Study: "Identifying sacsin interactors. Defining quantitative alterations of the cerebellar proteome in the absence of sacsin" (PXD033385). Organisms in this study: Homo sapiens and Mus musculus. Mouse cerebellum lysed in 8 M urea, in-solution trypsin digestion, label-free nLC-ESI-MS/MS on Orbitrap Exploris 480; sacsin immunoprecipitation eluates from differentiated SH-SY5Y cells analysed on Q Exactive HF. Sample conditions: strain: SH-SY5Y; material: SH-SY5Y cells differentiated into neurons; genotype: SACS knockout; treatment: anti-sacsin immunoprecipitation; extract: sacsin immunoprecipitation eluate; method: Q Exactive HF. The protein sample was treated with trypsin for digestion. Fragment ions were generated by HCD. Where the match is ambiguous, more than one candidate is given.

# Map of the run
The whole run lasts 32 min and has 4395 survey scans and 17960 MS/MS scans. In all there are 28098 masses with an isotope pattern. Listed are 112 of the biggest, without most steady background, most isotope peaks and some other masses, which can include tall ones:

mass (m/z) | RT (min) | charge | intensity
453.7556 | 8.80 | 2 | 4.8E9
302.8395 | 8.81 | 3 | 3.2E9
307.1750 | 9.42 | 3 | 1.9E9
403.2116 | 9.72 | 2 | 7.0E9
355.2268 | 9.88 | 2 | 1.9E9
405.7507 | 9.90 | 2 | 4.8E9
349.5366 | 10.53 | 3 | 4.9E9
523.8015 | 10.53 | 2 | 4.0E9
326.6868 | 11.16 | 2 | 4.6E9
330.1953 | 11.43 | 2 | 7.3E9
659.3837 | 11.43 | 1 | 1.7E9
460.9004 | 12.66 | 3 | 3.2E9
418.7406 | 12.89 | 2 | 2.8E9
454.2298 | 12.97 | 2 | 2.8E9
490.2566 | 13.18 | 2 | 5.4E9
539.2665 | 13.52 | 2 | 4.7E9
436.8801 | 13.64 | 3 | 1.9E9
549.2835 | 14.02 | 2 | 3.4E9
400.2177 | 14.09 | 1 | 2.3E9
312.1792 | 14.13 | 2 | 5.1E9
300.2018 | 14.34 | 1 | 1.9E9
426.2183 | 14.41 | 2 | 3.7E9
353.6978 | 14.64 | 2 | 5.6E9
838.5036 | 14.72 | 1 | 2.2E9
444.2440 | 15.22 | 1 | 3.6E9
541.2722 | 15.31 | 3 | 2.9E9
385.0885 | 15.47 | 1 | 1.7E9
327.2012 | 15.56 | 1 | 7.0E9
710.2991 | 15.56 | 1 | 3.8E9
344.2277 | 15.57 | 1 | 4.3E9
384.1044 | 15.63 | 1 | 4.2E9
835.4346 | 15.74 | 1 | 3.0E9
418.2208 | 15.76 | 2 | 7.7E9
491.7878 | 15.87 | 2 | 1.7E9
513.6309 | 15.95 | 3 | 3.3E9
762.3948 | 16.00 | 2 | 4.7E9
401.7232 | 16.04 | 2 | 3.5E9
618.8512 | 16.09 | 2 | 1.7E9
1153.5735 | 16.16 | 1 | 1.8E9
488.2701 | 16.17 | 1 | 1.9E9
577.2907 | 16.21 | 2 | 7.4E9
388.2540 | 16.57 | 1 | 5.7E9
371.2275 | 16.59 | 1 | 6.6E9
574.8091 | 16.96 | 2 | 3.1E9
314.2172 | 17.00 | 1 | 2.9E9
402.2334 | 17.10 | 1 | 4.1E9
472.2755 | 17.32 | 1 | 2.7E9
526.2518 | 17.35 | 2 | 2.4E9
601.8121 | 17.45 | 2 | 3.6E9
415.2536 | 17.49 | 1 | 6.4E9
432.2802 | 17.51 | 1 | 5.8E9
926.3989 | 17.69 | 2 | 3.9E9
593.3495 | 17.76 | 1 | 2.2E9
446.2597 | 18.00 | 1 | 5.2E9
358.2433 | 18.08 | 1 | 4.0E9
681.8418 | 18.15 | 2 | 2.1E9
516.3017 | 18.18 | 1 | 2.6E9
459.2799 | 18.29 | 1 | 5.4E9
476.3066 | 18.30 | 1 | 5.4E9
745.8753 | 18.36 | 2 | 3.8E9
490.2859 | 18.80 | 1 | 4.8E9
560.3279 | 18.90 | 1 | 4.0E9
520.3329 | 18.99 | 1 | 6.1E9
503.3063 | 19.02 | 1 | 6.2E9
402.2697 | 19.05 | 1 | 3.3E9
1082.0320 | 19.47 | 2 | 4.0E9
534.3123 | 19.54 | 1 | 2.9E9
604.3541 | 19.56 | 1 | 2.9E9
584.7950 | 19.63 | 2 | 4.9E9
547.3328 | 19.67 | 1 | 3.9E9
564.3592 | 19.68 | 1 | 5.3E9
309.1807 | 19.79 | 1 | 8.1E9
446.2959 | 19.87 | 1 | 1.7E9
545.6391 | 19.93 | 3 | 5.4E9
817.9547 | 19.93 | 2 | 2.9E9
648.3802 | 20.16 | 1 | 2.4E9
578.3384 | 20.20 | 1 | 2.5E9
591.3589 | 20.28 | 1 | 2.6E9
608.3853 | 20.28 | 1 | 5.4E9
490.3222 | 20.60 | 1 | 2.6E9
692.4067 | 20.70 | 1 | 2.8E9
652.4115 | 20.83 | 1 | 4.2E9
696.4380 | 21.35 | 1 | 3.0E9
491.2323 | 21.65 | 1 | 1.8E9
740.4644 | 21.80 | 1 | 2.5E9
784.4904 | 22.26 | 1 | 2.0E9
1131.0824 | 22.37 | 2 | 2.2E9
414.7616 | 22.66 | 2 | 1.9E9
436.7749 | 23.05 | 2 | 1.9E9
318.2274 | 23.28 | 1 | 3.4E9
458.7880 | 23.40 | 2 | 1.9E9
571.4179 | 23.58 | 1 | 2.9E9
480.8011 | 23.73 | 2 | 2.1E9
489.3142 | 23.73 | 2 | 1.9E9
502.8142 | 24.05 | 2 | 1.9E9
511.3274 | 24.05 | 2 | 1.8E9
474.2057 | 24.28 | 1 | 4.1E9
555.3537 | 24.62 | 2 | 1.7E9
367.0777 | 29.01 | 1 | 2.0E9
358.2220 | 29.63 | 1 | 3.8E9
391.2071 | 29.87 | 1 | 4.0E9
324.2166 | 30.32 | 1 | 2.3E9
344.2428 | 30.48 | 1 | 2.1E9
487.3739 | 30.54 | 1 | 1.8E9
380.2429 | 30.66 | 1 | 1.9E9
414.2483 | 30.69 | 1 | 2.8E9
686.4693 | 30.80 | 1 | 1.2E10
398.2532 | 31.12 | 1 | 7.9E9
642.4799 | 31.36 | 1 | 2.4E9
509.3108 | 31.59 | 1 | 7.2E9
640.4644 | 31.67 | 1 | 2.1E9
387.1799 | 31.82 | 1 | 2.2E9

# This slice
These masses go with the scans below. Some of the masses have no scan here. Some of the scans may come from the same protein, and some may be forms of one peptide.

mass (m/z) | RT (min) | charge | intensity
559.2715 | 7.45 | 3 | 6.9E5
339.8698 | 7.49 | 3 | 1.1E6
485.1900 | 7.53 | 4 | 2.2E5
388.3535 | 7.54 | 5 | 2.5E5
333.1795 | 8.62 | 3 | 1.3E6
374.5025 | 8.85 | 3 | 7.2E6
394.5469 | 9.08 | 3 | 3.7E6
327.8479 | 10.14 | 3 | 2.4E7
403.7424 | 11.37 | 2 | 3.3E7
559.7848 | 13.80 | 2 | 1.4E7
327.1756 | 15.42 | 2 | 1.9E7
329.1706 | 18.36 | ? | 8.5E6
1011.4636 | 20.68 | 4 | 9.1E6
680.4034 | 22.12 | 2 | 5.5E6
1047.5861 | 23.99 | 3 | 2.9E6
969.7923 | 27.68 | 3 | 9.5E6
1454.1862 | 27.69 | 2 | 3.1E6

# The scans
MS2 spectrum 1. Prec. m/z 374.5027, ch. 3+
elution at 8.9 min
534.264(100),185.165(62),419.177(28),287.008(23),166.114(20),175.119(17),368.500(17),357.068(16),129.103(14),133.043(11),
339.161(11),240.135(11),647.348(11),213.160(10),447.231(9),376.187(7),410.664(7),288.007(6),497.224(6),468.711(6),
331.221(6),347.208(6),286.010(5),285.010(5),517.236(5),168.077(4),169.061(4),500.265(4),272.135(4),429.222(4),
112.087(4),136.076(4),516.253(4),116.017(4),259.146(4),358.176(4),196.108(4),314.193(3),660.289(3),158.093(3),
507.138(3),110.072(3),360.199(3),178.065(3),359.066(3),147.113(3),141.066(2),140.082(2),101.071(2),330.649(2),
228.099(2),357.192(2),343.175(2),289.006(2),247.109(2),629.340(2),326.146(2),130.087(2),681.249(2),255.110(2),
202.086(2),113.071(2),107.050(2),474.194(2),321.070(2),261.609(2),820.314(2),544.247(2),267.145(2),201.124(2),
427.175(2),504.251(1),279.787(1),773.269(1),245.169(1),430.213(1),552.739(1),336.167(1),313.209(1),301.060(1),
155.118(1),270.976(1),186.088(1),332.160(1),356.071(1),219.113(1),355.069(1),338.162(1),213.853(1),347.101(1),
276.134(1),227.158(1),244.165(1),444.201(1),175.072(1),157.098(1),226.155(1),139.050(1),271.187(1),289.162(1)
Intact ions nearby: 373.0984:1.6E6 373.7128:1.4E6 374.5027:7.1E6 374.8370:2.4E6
Fragment ions:
175.119  y1
331.221  y2
166.114  y2^2
259.146  y4^2
339.161  y5^2
419.177  y6^2
279.787  y6^3
468.711  y7^2
497.224  y8^2
186.088  b2
474.194  b8^2
313.209  y2-H2O
314.193  y2-NH3
429.222  y3-NH3
660.289  y5-NH3
330.649  y5-NH3^2
820.314  y6-NH3
410.664  y6-NH3^2
168.077  b2-H2O
169.061  b2-NH3
267.145  b3-H2O
427.175  b4-H2O
773.269  b7-H2O
101.071  a1
158.093  a2
368.500  p-H2O^3
343.175  int(ADR)
347.101  int(C[Carbamidomethyl]AD)
112.087  imm R-NH3
133.043  imm C(cam)
Best hit: QGVC[Carbamidomethyl]C[Carbamidomethyl]ADRR
Reliability: firm, 99%
From: Progranulin (GRN, P28799)

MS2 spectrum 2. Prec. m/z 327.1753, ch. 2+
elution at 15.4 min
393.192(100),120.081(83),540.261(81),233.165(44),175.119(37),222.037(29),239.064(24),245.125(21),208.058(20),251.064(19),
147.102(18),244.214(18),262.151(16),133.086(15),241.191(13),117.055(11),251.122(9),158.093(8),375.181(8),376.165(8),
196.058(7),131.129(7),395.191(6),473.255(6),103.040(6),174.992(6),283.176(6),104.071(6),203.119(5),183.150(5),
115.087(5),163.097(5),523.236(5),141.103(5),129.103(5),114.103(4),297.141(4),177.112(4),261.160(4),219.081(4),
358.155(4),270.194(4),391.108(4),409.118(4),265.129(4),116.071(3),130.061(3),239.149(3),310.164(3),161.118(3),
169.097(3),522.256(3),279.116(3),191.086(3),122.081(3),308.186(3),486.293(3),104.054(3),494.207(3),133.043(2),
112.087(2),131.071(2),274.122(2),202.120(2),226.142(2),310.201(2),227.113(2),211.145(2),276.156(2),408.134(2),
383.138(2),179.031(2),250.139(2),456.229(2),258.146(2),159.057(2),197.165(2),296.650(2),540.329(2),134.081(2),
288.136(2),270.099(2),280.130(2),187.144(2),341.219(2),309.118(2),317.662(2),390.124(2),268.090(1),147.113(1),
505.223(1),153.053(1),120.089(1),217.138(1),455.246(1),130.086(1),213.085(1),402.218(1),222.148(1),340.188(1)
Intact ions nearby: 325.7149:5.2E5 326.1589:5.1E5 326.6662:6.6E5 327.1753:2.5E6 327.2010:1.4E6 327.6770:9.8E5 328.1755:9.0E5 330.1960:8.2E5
Fragment ions: no assignments
Best hit: no peptide assigned

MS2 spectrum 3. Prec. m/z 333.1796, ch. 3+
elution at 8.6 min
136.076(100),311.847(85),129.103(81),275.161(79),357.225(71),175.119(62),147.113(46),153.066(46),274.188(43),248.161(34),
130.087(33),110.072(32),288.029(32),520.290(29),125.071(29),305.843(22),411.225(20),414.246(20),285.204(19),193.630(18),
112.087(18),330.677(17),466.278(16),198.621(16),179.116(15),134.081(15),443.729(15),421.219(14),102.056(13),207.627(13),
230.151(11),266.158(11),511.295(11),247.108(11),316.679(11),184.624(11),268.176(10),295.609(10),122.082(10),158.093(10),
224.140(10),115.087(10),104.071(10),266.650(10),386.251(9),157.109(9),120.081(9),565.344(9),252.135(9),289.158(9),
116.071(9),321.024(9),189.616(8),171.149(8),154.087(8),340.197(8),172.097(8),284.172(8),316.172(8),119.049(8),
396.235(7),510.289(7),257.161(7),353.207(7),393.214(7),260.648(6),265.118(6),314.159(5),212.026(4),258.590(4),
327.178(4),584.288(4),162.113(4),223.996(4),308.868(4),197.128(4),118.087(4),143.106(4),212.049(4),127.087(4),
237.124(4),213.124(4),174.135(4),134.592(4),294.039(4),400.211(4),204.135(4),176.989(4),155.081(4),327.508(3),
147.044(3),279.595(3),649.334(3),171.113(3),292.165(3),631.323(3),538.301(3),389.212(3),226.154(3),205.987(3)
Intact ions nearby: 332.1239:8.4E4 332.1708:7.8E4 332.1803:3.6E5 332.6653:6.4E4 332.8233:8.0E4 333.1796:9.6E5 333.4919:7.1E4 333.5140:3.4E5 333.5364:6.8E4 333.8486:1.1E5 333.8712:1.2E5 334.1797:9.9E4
Fragment ions:
175.119  y1
274.188  y2
421.219  y3
584.288  y4
285.204  b2
143.106  b2^2
414.246  b3
207.627  b3^2
289.158  b4^2
157.109  y1-H2O
158.093  y1-NH3
257.161  y2-NH3
357.225  y3-CH4SO
520.290  y4-CH4SO
649.334  y5-CH4SO
268.176  b2-NH3
134.592  b2-NH3^2
396.235  b3-H2O
198.621  b3-H2O^2
386.251  a3
311.847  p-CH4SO^3
327.178  p-H2O^3
327.508  p-NH3^3
102.056  imm E
112.087  imm R-NH3
136.076  imm Y
Best hit: RKEYM[Oxidation]VR
Reliability: firm, 98%
From: Ribonuclease kappa (RNASEK, Q6P5S7)

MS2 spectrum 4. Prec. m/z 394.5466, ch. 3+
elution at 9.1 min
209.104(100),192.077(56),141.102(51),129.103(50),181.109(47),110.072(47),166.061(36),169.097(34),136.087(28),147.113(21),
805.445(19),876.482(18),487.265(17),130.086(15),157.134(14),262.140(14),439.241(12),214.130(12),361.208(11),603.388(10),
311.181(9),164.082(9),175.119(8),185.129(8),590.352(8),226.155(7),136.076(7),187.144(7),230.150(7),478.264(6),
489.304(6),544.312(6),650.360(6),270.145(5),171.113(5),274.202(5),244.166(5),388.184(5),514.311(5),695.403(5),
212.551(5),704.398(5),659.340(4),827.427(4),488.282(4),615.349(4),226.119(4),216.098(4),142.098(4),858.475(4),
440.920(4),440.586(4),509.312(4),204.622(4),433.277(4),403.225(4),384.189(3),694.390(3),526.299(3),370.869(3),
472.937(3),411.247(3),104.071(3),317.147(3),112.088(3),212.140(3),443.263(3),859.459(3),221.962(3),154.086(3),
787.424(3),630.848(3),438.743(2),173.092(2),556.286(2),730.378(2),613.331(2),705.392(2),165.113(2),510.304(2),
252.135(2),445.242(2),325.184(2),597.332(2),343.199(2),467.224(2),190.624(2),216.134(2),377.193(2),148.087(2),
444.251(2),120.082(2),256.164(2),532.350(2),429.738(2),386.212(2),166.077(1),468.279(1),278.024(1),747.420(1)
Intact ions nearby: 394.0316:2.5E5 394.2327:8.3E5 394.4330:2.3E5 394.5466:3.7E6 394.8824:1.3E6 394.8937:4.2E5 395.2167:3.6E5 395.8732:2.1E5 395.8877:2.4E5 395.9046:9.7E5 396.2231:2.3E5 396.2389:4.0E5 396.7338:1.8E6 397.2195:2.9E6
Fragment ions:
147.113  y1
262.140  y2
361.208  y3
181.109  y3^2
489.304  y4
590.352  y5
704.398  y6
805.445  y7
403.225  y7^2
876.482  y8
438.743  y8^2
487.265  y9^2
325.184  y9^3
370.869  y10^3
209.104  b2
377.193  b4
129.103  y1-H2O
130.086  y1-NH3
343.199  y3-H2O
787.424  y7-H2O
858.475  y8-H2O
859.459  y8-NH3
429.738  y8-H2O^2
478.264  y9-H2O^2
252.135  int(PAT-H2O)
270.145  int(PAT)
317.147  int(TNT)
384.189  int(PATN)
388.184  int(ATNT)
443.263  int(NTKV)
445.242  int(TNTK)
613.331  int(PATNTK)
110.072  imm H
Best hit: AHPATNTKVDK
Reliability: firm, 99%

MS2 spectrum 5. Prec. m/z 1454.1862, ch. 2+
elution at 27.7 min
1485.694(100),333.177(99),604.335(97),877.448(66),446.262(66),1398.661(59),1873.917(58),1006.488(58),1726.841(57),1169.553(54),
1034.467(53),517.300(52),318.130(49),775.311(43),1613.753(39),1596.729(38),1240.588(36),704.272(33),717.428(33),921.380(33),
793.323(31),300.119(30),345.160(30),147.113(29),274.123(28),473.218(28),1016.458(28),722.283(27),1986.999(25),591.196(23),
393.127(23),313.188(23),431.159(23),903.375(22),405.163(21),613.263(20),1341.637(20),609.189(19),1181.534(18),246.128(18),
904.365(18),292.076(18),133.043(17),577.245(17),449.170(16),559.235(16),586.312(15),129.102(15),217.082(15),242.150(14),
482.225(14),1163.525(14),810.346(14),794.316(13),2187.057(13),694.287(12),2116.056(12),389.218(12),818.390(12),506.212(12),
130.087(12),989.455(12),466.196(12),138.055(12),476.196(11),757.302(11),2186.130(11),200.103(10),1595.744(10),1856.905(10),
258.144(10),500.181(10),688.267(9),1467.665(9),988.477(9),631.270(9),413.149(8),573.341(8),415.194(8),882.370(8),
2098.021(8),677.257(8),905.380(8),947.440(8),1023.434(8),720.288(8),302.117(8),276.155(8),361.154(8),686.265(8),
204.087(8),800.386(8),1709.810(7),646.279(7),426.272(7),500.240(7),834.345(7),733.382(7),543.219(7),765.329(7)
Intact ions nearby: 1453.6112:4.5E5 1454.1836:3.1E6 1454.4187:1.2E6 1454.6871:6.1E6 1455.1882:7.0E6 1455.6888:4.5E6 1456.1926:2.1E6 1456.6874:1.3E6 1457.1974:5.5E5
Fragment ions:
147.113  y1
276.155  y2
333.177  y3
446.262  y4
517.300  y5
604.335  y6
877.448  y8
1006.488  y9
1169.553  y10
1240.588  y11
1341.637  y12
1398.661  y13
1485.694  y14
1613.753  y15
1726.841  y16
1873.917  y17
1986.999  y18
217.082  b2
318.130  b3
449.170  b4
722.283  b6
793.323  b7
921.380  b8
1034.467  b9
1181.534  b10
129.102  y1-H2O
130.087  y1-NH3
258.144  y2-H2O
988.477  y9-H2O
989.455  y9-NH3
1467.665  y14-H2O
1595.744  y15-H2O
1596.729  y15-NH3
1709.810  y16-NH3
2098.021  y19-NH3
300.119  b3-H2O
431.159  b4-H2O
591.196  b5-H2O
704.272  b6-H2O
775.311  b7-H2O
903.375  b8-H2O
904.365  b8-NH3
1016.458  b9-H2O
1163.525  b10-H2O
694.287  a6
765.329  a7
200.103  int(AQ)
242.150  int(QL)
246.128  int(C[Carbamidomethyl]L-CO)
274.123  int(C[Carbamidomethyl]L)
292.076  int(MC[Carbamidomethyl])
313.188  int(LAQ)
345.160  int(C[Carbamidomethyl]LA)
361.154  int(C[Carbamidomethyl]LS)
389.218  int(QLF)
393.127  int(TMC[Carbamidomethyl])
405.163  int(MC[Carbamidomethyl]L)
426.272  int(LAQL)
473.218  int(C[Carbamidomethyl]LAQ)
506.212  int(TMC[Carbamidomethyl]L)
133.043  imm C(cam)
Best hit: SETMC[Carbamidomethyl]LAQLFLQSGTAYEC[Carbamidomethyl]LSALGEK
Reliability: firm, 99%
From: V-type proton ATPase 116 kDa subunit a 2 (ATP6V0A2, Q9Y487)

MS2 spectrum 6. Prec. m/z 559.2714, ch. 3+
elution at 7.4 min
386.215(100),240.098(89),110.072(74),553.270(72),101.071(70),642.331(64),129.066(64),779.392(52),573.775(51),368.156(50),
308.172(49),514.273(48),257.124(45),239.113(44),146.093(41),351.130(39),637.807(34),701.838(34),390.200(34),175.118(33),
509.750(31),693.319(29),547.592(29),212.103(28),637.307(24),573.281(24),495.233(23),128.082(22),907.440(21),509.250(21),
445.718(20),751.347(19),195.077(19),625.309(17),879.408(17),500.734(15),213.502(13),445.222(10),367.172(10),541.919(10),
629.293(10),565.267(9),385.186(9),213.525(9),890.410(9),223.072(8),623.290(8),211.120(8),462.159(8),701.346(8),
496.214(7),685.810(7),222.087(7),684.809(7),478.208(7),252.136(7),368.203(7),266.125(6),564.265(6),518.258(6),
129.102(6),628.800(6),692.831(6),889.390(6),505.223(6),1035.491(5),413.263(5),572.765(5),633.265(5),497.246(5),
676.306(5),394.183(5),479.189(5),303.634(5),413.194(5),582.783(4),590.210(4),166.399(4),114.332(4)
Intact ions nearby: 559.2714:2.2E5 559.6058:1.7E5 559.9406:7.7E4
Fragment ions:
175.118  y1
386.215  y3
514.273  y4
642.331  y5
779.392  y6
390.200  y6^2
907.440  y7
518.258  y8^2
257.124  b2
385.186  b3
751.347  b12^2
368.203  y3-H2O
497.246  y4-NH3
625.309  y5-NH3
445.718  y7-NH3^2
509.750  y8-NH3^2
573.775  y9-NH3^2
637.807  y10-NH3^2
701.838  y11-NH3^2
239.113  b2-H2O
240.098  b2-NH3
367.172  b3-H2O
368.156  b3-NH3
495.233  b4-H2O
496.214  b4-NH3
623.290  b5-H2O
879.408  b7-H2O
572.765  b9-H2O^2
685.810  b11-NH3^2
101.071  a1
553.270  p-H2O^3
212.103  int(PN)
266.125  int(QH)
394.183  int(QQH)
110.072  imm H
Best hit: QQQQQQQHQQPNR
Reliability: firm, 99%
From: GRB10-interacting GYF protein 2 (GIGYF2, Q6Y7W6)

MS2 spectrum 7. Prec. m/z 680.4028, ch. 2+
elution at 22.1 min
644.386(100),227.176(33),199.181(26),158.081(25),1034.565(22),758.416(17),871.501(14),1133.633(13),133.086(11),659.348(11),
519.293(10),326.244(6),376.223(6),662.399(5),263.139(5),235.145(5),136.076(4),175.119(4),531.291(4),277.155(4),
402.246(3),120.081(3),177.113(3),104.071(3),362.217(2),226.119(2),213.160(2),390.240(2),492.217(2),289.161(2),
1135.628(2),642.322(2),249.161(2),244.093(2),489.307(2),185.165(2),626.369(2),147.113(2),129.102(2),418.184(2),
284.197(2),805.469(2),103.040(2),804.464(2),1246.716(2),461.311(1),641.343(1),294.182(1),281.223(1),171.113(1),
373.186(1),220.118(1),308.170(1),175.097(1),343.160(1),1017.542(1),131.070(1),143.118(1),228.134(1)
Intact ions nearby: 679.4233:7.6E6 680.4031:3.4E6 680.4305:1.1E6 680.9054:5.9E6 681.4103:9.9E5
Fragment ions:
175.119  y1
289.161  y2
402.246  y3
531.291  y4
659.348  y5
758.416  y6
871.501  y7
1034.565  y8
1133.633  y9
1246.716  y10
227.176  b2
326.244  b3
489.307  b4
641.343  y5-H2O
642.322  y5-NH3
1017.542  y8-NH3
199.181  a2
461.311  a4
185.165  int(LV-CO)
213.160  int(LV)
228.134  int(VQ)
235.145  int(VY-CO)
249.161  int(YL-CO)
263.139  int(VY)
277.155  int(YL)
376.223  int(LVY)
136.076  imm Y
Best hit: ILVYLVQEINR
Reliability: firm, 99%
From: V-type proton ATPase 116 kDa subunit a 2 (ATP6V0A2, Q9Y487)

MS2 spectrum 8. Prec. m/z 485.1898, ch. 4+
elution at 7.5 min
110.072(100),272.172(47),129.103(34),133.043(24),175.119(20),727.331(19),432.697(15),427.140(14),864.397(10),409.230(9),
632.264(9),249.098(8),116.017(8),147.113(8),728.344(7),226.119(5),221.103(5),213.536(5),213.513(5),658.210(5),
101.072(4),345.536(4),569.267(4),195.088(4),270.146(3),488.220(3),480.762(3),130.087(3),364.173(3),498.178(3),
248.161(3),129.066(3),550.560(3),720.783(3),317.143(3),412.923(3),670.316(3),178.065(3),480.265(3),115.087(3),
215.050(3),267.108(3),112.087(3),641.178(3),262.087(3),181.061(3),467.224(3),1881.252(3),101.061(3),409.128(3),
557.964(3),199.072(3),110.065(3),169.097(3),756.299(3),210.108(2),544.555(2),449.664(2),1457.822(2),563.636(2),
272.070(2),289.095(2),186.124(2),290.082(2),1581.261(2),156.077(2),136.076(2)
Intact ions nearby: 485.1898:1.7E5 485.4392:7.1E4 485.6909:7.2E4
Fragment ions:
175.119  y1
272.172  y2
409.230  y3
569.267  y4
670.316  y5
727.331  y6
364.173  y6^2
864.397  y7
432.697  y7^2
720.783  y11^2
756.299  y12^2
412.923  y13^4
290.082  b2
427.140  b3
498.178  b4
658.210  b5
488.220  y8-NH3^2
632.264  y10-NH3^2
272.070  b2-H2O
409.128  b3-H2O
133.043  a1
262.087  a2
195.088  int(HG)
249.098  int(EH-H2O)
267.108  int(EH)
289.095  int(C[Carbamidomethyl]Q)
101.072  imm Q
110.072  imm H
112.087  imm R-NH3
Best hit: C[Carbamidomethyl]EHAC[Carbamidomethyl]QC[Carbamidomethyl]QHGTC[Carbamidomethyl]HPR
Reliability: firm, 99%
From: Scavenger receptor class F member 2 (SCARF2, Q96GP6)

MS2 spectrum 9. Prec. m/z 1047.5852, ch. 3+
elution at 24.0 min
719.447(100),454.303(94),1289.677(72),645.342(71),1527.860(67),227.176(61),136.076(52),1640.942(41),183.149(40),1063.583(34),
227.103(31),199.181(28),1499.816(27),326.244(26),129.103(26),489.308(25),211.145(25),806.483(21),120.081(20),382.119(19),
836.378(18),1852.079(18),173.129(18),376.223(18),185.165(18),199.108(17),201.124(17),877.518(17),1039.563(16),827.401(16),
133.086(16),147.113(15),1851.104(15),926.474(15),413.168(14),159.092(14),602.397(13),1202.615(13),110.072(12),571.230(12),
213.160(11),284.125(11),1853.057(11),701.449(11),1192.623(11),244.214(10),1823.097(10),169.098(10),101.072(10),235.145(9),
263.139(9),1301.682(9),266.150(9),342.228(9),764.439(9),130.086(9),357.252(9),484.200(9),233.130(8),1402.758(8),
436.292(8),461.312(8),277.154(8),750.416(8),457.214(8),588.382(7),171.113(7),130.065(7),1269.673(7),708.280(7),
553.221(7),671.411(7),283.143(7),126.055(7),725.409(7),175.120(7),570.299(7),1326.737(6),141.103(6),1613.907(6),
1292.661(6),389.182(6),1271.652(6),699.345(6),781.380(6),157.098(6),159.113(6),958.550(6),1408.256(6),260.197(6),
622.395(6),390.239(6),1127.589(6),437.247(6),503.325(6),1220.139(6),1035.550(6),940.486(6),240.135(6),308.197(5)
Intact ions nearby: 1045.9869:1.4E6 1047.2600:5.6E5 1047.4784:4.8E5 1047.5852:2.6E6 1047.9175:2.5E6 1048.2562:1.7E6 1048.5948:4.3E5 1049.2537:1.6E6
Fragment ions:
147.113  y1
260.197  y2
357.252  y3
454.303  y4
622.395  y6
719.447  y7
806.483  y8
877.518  y9
1063.583  y11
1192.623  y12
1289.677  y13
645.342  y13^2
1402.758  y14
1499.816  y15
750.416  y15^2
1220.139  y23^2
1269.673  y24^2
227.176  b2
326.244  b3
489.308  b4
602.397  b5
958.550  b8
1527.860  b13
764.439  b13^2
1640.942  b14
129.103  y1-H2O
130.086  y1-NH3
436.292  y4-H2O
1271.652  y13-H2O
199.181  a2
461.312  a4
141.103  int(PA-CO)
169.098  int(PA)
183.149  int(IP-CO)
185.165  int(LV-CO)
199.108  int(PE-CO)
211.145  int(IP)
213.160  int(LV)
227.103  int(PE)
235.145  int(VY-CO)
263.139  int(VY)
266.150  int(PPA)
277.154  int(YL)
284.125  int(PEG)
308.197  int(PLP)
376.223  int(LVY)
413.168  int(PEGE)
457.214  int(NRAD)
101.072  imm Q
136.076  imm Y
Best hit: ILVYLVQEINRADIPLPEGEASPPAPPLK picked at isotope +1
Reliability: firm, 99%
From: V-type proton ATPase 116 kDa subunit a 2 (ATP6V0A2, Q9Y487)

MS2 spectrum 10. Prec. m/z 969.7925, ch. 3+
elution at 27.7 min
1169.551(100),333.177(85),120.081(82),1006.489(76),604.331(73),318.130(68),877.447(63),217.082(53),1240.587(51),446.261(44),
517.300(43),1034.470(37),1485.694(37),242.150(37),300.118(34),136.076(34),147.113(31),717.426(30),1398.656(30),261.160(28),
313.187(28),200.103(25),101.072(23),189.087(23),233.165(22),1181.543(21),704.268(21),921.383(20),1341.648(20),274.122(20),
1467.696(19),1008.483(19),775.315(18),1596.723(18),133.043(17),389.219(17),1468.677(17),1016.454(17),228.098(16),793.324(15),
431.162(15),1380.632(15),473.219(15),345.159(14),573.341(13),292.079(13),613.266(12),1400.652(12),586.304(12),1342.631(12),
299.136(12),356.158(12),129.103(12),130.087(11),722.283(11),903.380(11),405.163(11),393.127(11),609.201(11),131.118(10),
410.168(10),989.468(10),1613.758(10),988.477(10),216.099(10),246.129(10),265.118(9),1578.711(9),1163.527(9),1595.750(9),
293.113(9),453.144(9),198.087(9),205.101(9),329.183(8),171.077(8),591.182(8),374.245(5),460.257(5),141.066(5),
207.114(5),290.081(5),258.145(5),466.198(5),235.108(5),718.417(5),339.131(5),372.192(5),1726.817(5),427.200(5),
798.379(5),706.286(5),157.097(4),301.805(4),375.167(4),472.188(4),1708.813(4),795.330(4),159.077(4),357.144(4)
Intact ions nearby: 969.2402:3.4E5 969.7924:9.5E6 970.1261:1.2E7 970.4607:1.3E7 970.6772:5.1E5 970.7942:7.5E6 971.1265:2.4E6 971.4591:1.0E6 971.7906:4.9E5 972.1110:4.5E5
Same neutral mass as scan 5, at another charge and at about the same time. Shared peaks include scan 5's y9, y10, y11, y12, y13, y14, y15 and y16.
Fragment ions:
147.113  y1
333.177  y3
446.261  y4
517.300  y5
604.331  y6
877.447  y8
1006.489  y9
1169.551  y10
1240.587  y11
1341.648  y12
1398.656  y13
1485.694  y14
1613.758  y15
1726.817  y16
217.082  b2
318.130  b3
609.201  b5
722.283  b6
793.324  b7
921.383  b8
1034.470  b9
1181.543  b10
129.103  y1-H2O
130.087  y1-NH3
258.145  y2-H2O
988.477  y9-H2O
989.468  y9-NH3
1467.696  y14-H2O
1468.677  y14-NH3
1595.750  y15-H2O
1596.723  y15-NH3
798.379  y15-H2O^2
1708.813  y16-H2O
300.118  b3-H2O
431.162  b4-H2O
704.268  b6-H2O
775.315  b7-H2O
903.380  b8-H2O
1016.454  b9-H2O
1163.527  b10-H2O
189.087  a2
141.066  int(GT-H2O)
159.077  int(GT)
198.087  int(QS-H2O)
200.103  int(AQ)
207.114  int(AY-CO)
216.099  int(QS)
233.165  int(LF-CO)
235.108  int(AY)
242.150  int(QL)
246.129  int(C[Carbamidomethyl]L-CO)
261.160  int(LF)
265.118  int(YE-CO)
274.122  int(C[Carbamidomethyl]L)
290.081  int(EC[Carbamidomethyl])
292.079  int(MC[Carbamidomethyl])
293.113  int(YE)
313.187  int(LAQ)
329.183  int(LQS)
345.159  int(C[Carbamidomethyl]LA)
374.245  int(LFL)
389.219  int(QLF)
393.127  int(TMC[Carbamidomethyl])
405.163  int(MC[Carbamidomethyl]L)
453.144  int(YEC[Carbamidomethyl])
460.257  int(AQLF)
473.219  int(C[Carbamidomethyl]LAQ)
101.072  imm Q
120.081  imm F
133.043  imm C(cam)
136.076  imm Y
Best hit: SETMC[Carbamidomethyl]LAQLFLQSGTAYEC[Carbamidomethyl]LSALGEK
Reliability: firm, 99%
From: V-type proton ATPase 116 kDa subunit a 2 (ATP6V0A2, Q9Y487)

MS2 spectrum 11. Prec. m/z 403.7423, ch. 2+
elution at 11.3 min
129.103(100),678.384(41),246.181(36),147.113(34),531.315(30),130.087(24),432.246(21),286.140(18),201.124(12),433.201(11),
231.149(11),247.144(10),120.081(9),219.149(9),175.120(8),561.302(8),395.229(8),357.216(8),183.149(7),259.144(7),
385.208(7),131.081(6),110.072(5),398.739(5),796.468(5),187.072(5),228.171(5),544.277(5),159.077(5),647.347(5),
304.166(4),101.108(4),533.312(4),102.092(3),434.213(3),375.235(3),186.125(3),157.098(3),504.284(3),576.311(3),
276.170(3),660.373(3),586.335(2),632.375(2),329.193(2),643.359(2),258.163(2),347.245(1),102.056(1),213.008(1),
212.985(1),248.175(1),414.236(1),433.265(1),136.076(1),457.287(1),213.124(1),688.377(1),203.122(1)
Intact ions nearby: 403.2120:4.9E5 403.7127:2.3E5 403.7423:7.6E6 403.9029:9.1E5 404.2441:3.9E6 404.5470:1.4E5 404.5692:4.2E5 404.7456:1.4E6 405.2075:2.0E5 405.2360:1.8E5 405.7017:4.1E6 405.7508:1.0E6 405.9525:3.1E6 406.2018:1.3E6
Fragment ions:
147.113  y1
246.181  y2
432.246  y4
531.315  y5
678.384  y6
276.170  b2
375.235  b3
561.302  b5
660.373  b6
129.103  y1-H2O
130.087  y1-NH3
228.171  y2-H2O
357.216  y3-H2O
414.236  y4-H2O
258.163  b2-H2O
259.144  b2-NH3
544.277  b5-NH3
101.108  a1
248.175  a2
347.245  a3
533.312  a5
632.375  a6
395.229  p-NH3^2
157.098  int(VG)
159.077  int(GE-CO)
187.072  int(GE)
219.149  int(FV-CO)
247.144  int(FV)
286.140  int(VGE)
304.166  int(FVG)
385.208  int(VGEV)
102.056  imm E
120.081  imm F
Best hit: KFVGEVK
Reliability: firm, 98%
From: V-type proton ATPase 116 kDa subunit a 2 (ATP6V0A2, Q9Y487)

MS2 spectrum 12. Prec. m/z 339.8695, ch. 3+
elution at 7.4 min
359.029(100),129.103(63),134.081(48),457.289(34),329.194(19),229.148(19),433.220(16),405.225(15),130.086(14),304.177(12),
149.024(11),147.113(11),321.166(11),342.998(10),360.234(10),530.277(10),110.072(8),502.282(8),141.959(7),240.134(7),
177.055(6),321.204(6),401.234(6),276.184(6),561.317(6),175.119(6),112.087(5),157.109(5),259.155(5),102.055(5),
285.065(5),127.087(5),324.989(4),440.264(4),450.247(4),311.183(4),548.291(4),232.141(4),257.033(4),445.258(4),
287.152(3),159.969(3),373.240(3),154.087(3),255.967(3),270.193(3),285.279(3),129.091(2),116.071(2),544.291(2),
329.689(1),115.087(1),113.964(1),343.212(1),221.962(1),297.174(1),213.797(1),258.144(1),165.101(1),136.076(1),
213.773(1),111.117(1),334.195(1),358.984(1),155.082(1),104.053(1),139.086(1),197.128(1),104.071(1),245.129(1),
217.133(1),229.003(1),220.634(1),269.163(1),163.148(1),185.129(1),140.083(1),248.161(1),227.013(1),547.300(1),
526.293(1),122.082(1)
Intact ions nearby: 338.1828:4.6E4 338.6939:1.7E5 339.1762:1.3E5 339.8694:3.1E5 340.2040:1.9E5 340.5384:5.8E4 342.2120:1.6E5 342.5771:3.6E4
Fragment ions:
147.113  y1
360.234  y3
457.289  y4
229.148  y4^2
304.177  b2
433.220  b3
561.317  b4
329.689  b5^2
129.103  y1-H2O
130.086  y1-NH3
343.212  y3-NH3
440.264  y4-NH3
220.634  y4-NH3^2
287.152  b2-NH3
544.291  b4-NH3
276.184  a2
405.225  a3
334.195  p-NH3^3
311.183  int(PGR)
102.055  imm E
112.087  imm R-NH3
Best hit: RFEKPGRK
Reliability: good, 95%
From: GRB10-interacting GYF protein 2 (GIGYF2, Q6Y7W6)

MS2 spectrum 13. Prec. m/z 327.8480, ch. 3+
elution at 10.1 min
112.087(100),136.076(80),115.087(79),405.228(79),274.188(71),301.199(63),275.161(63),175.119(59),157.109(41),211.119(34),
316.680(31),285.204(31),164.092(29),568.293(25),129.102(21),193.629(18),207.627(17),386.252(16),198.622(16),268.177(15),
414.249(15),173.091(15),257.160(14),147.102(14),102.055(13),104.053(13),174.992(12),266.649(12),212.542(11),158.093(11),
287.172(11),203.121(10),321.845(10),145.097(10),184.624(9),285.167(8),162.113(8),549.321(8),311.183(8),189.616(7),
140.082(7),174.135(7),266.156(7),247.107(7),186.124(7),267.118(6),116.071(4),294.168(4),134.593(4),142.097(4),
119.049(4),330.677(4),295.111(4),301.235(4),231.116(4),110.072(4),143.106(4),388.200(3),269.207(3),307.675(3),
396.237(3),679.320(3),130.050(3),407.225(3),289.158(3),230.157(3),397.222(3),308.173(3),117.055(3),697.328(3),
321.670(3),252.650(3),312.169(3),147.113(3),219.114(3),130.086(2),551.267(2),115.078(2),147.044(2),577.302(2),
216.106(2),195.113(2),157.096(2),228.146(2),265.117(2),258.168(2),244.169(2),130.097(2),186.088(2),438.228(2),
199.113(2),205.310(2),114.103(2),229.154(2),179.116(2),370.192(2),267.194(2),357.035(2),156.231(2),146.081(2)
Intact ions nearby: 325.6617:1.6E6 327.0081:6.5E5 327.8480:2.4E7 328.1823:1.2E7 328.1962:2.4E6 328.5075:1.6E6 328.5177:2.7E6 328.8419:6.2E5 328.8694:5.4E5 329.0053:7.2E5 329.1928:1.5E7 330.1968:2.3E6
Relative to scan 3, the neutral mass is about 15.99 Da lighter. Shared peaks include scan 3's b2, b2^2, b3, b3^2, b4^2, y1 and y2. Moved by the same mass: that scan's y3 to 405.228, y4 to 568.293.
Fragment ions:
175.119  y1
274.188  y2
405.228  y3
568.293  y4
697.328  y5
285.204  b2
143.106  b2^2
414.249  b3
207.627  b3^2
289.158  b4^2
157.109  y1-H2O
158.093  y1-NH3
257.160  y2-NH3
388.200  y3-NH3
551.267  y4-NH3
679.320  y5-H2O
267.194  b2-H2O
268.177  b2-NH3
134.593  b2-NH3^2
396.237  b3-H2O
397.222  b3-NH3
198.622  b3-H2O^2
199.113  b3-NH3^2
386.252  a3
321.845  p-H2O^3
102.055  imm E
104.053  imm M
112.087  imm R-NH3
136.076  imm Y
Best hit: RKEYMVR
Reliability: firm, 98%
From: Ribonuclease kappa (RNASEK, Q6P5S7)

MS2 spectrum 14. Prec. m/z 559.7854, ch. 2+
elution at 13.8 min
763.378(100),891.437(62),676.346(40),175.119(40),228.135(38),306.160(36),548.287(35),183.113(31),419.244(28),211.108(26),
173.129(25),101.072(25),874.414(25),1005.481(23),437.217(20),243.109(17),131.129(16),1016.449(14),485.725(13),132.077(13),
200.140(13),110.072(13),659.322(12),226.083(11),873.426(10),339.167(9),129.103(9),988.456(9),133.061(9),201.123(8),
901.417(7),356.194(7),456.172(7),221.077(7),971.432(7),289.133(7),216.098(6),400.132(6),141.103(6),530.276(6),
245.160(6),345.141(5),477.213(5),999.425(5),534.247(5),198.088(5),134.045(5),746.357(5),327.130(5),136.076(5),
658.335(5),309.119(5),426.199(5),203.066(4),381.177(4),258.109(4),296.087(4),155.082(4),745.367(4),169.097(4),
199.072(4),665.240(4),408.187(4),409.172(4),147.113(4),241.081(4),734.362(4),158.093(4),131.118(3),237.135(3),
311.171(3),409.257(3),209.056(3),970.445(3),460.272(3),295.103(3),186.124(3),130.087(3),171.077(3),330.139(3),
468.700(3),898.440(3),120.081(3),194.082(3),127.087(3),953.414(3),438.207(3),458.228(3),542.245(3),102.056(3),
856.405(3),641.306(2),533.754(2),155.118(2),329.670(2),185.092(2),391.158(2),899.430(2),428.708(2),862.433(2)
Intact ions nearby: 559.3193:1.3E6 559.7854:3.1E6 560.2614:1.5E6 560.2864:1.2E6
Fragment ions:
175.119  y1
306.160  y2
419.244  y3
548.287  y4
676.346  y5
763.378  y6
891.437  y7
1005.481  y8
228.135  b2
356.194  b3
158.093  y1-NH3
289.133  y2-NH3
530.276  y4-H2O
658.335  y5-H2O
659.322  y5-NH3
329.670  y5-H2O^2
745.367  y6-H2O
746.357  y6-NH3
873.426  y7-H2O
874.414  y7-NH3
437.217  y7-H2O^2
988.456  y8-NH3
211.108  b2-NH3
339.167  b3-NH3
426.199  b4-NH3
200.140  a2
198.088  int(QS-H2O)
216.098  int(QS)
243.109  int(NQ)
258.109  int(QE)
327.130  int(SQE-H2O)
330.139  int(NQS)
345.141  int(SQE)
458.228  int(SQEI)
101.072  imm Q
102.056  imm E
Best hit: LNQSQEIMR
Reliability: firm, 99%
From: V-type proton ATPase 116 kDa subunit a 2 (ATP6V0A2, Q9Y487)

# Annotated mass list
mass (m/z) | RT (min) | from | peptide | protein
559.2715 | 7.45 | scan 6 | QQQQQQQHQQPNR | GIGYF2
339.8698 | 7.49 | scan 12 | RFEKPGRK | GIGYF2
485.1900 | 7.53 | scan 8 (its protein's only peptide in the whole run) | C[Carbamidomethyl]EHAC[Carbamidomethyl]QC[Carbamidomethyl]QHGTC[Carbamidomethyl]HPR | SCARF2 (rests on one peptide)
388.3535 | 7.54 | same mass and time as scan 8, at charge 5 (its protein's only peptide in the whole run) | C[Carbamidomethyl]EHAC[Carbamidomethyl]QC[Carbamidomethyl]QHGTC[Carbamidomethyl]HPR | SCARF2 (rests on one peptide)
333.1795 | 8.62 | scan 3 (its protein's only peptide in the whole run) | RKEYM[Oxidation]VR | RNASEK (rests on one peptide)
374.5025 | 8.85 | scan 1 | QGVC[Carbamidomethyl]C[Carbamidomethyl]ADRR | GRN
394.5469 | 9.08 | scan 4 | AHPATNTKVDK | -
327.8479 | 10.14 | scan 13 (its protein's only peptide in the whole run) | RKEYMVR | RNASEK (rests on one peptide)
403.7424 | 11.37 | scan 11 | KFVGEVK | ATP6V0A2
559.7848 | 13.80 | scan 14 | LNQSQEIMR | ATP6V0A2
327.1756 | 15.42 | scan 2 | unknown | -
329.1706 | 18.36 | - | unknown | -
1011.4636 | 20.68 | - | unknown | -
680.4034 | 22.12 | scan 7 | ILVYLVQEINR | ATP6V0A2
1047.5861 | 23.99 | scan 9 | ILVYLVQEINRADIPLPEGEASPPAPPLK picked at isotope +1 | ATP6V0A2
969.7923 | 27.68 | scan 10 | SETMC[Carbamidomethyl]LAQLFLQSGTAYEC[Carbamidomethyl]LSALGEK | ATP6V0A2
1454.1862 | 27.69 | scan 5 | SETMC[Carbamidomethyl]LAQLFLQSGTAYEC[Carbamidomethyl]LSALGEK | ATP6V0A2

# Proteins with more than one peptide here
- Scans 5, 7, 9, 10, 11 and 14: 5 peptides of V-type proton ATPase 116 kDa subunit a 2 (ATP6V0A2, Q9Y487). These scans cover residues 7-32, 50-56, 64-92 and 437-445 of its 856 residues.
- Scans 6 and 12: 2 peptides of GRB10-interacting GYF protein 2 (GIGYF2, Q6Y7W6). These scans cover residues 168-175 and 1016-1028 of its 1299 residues.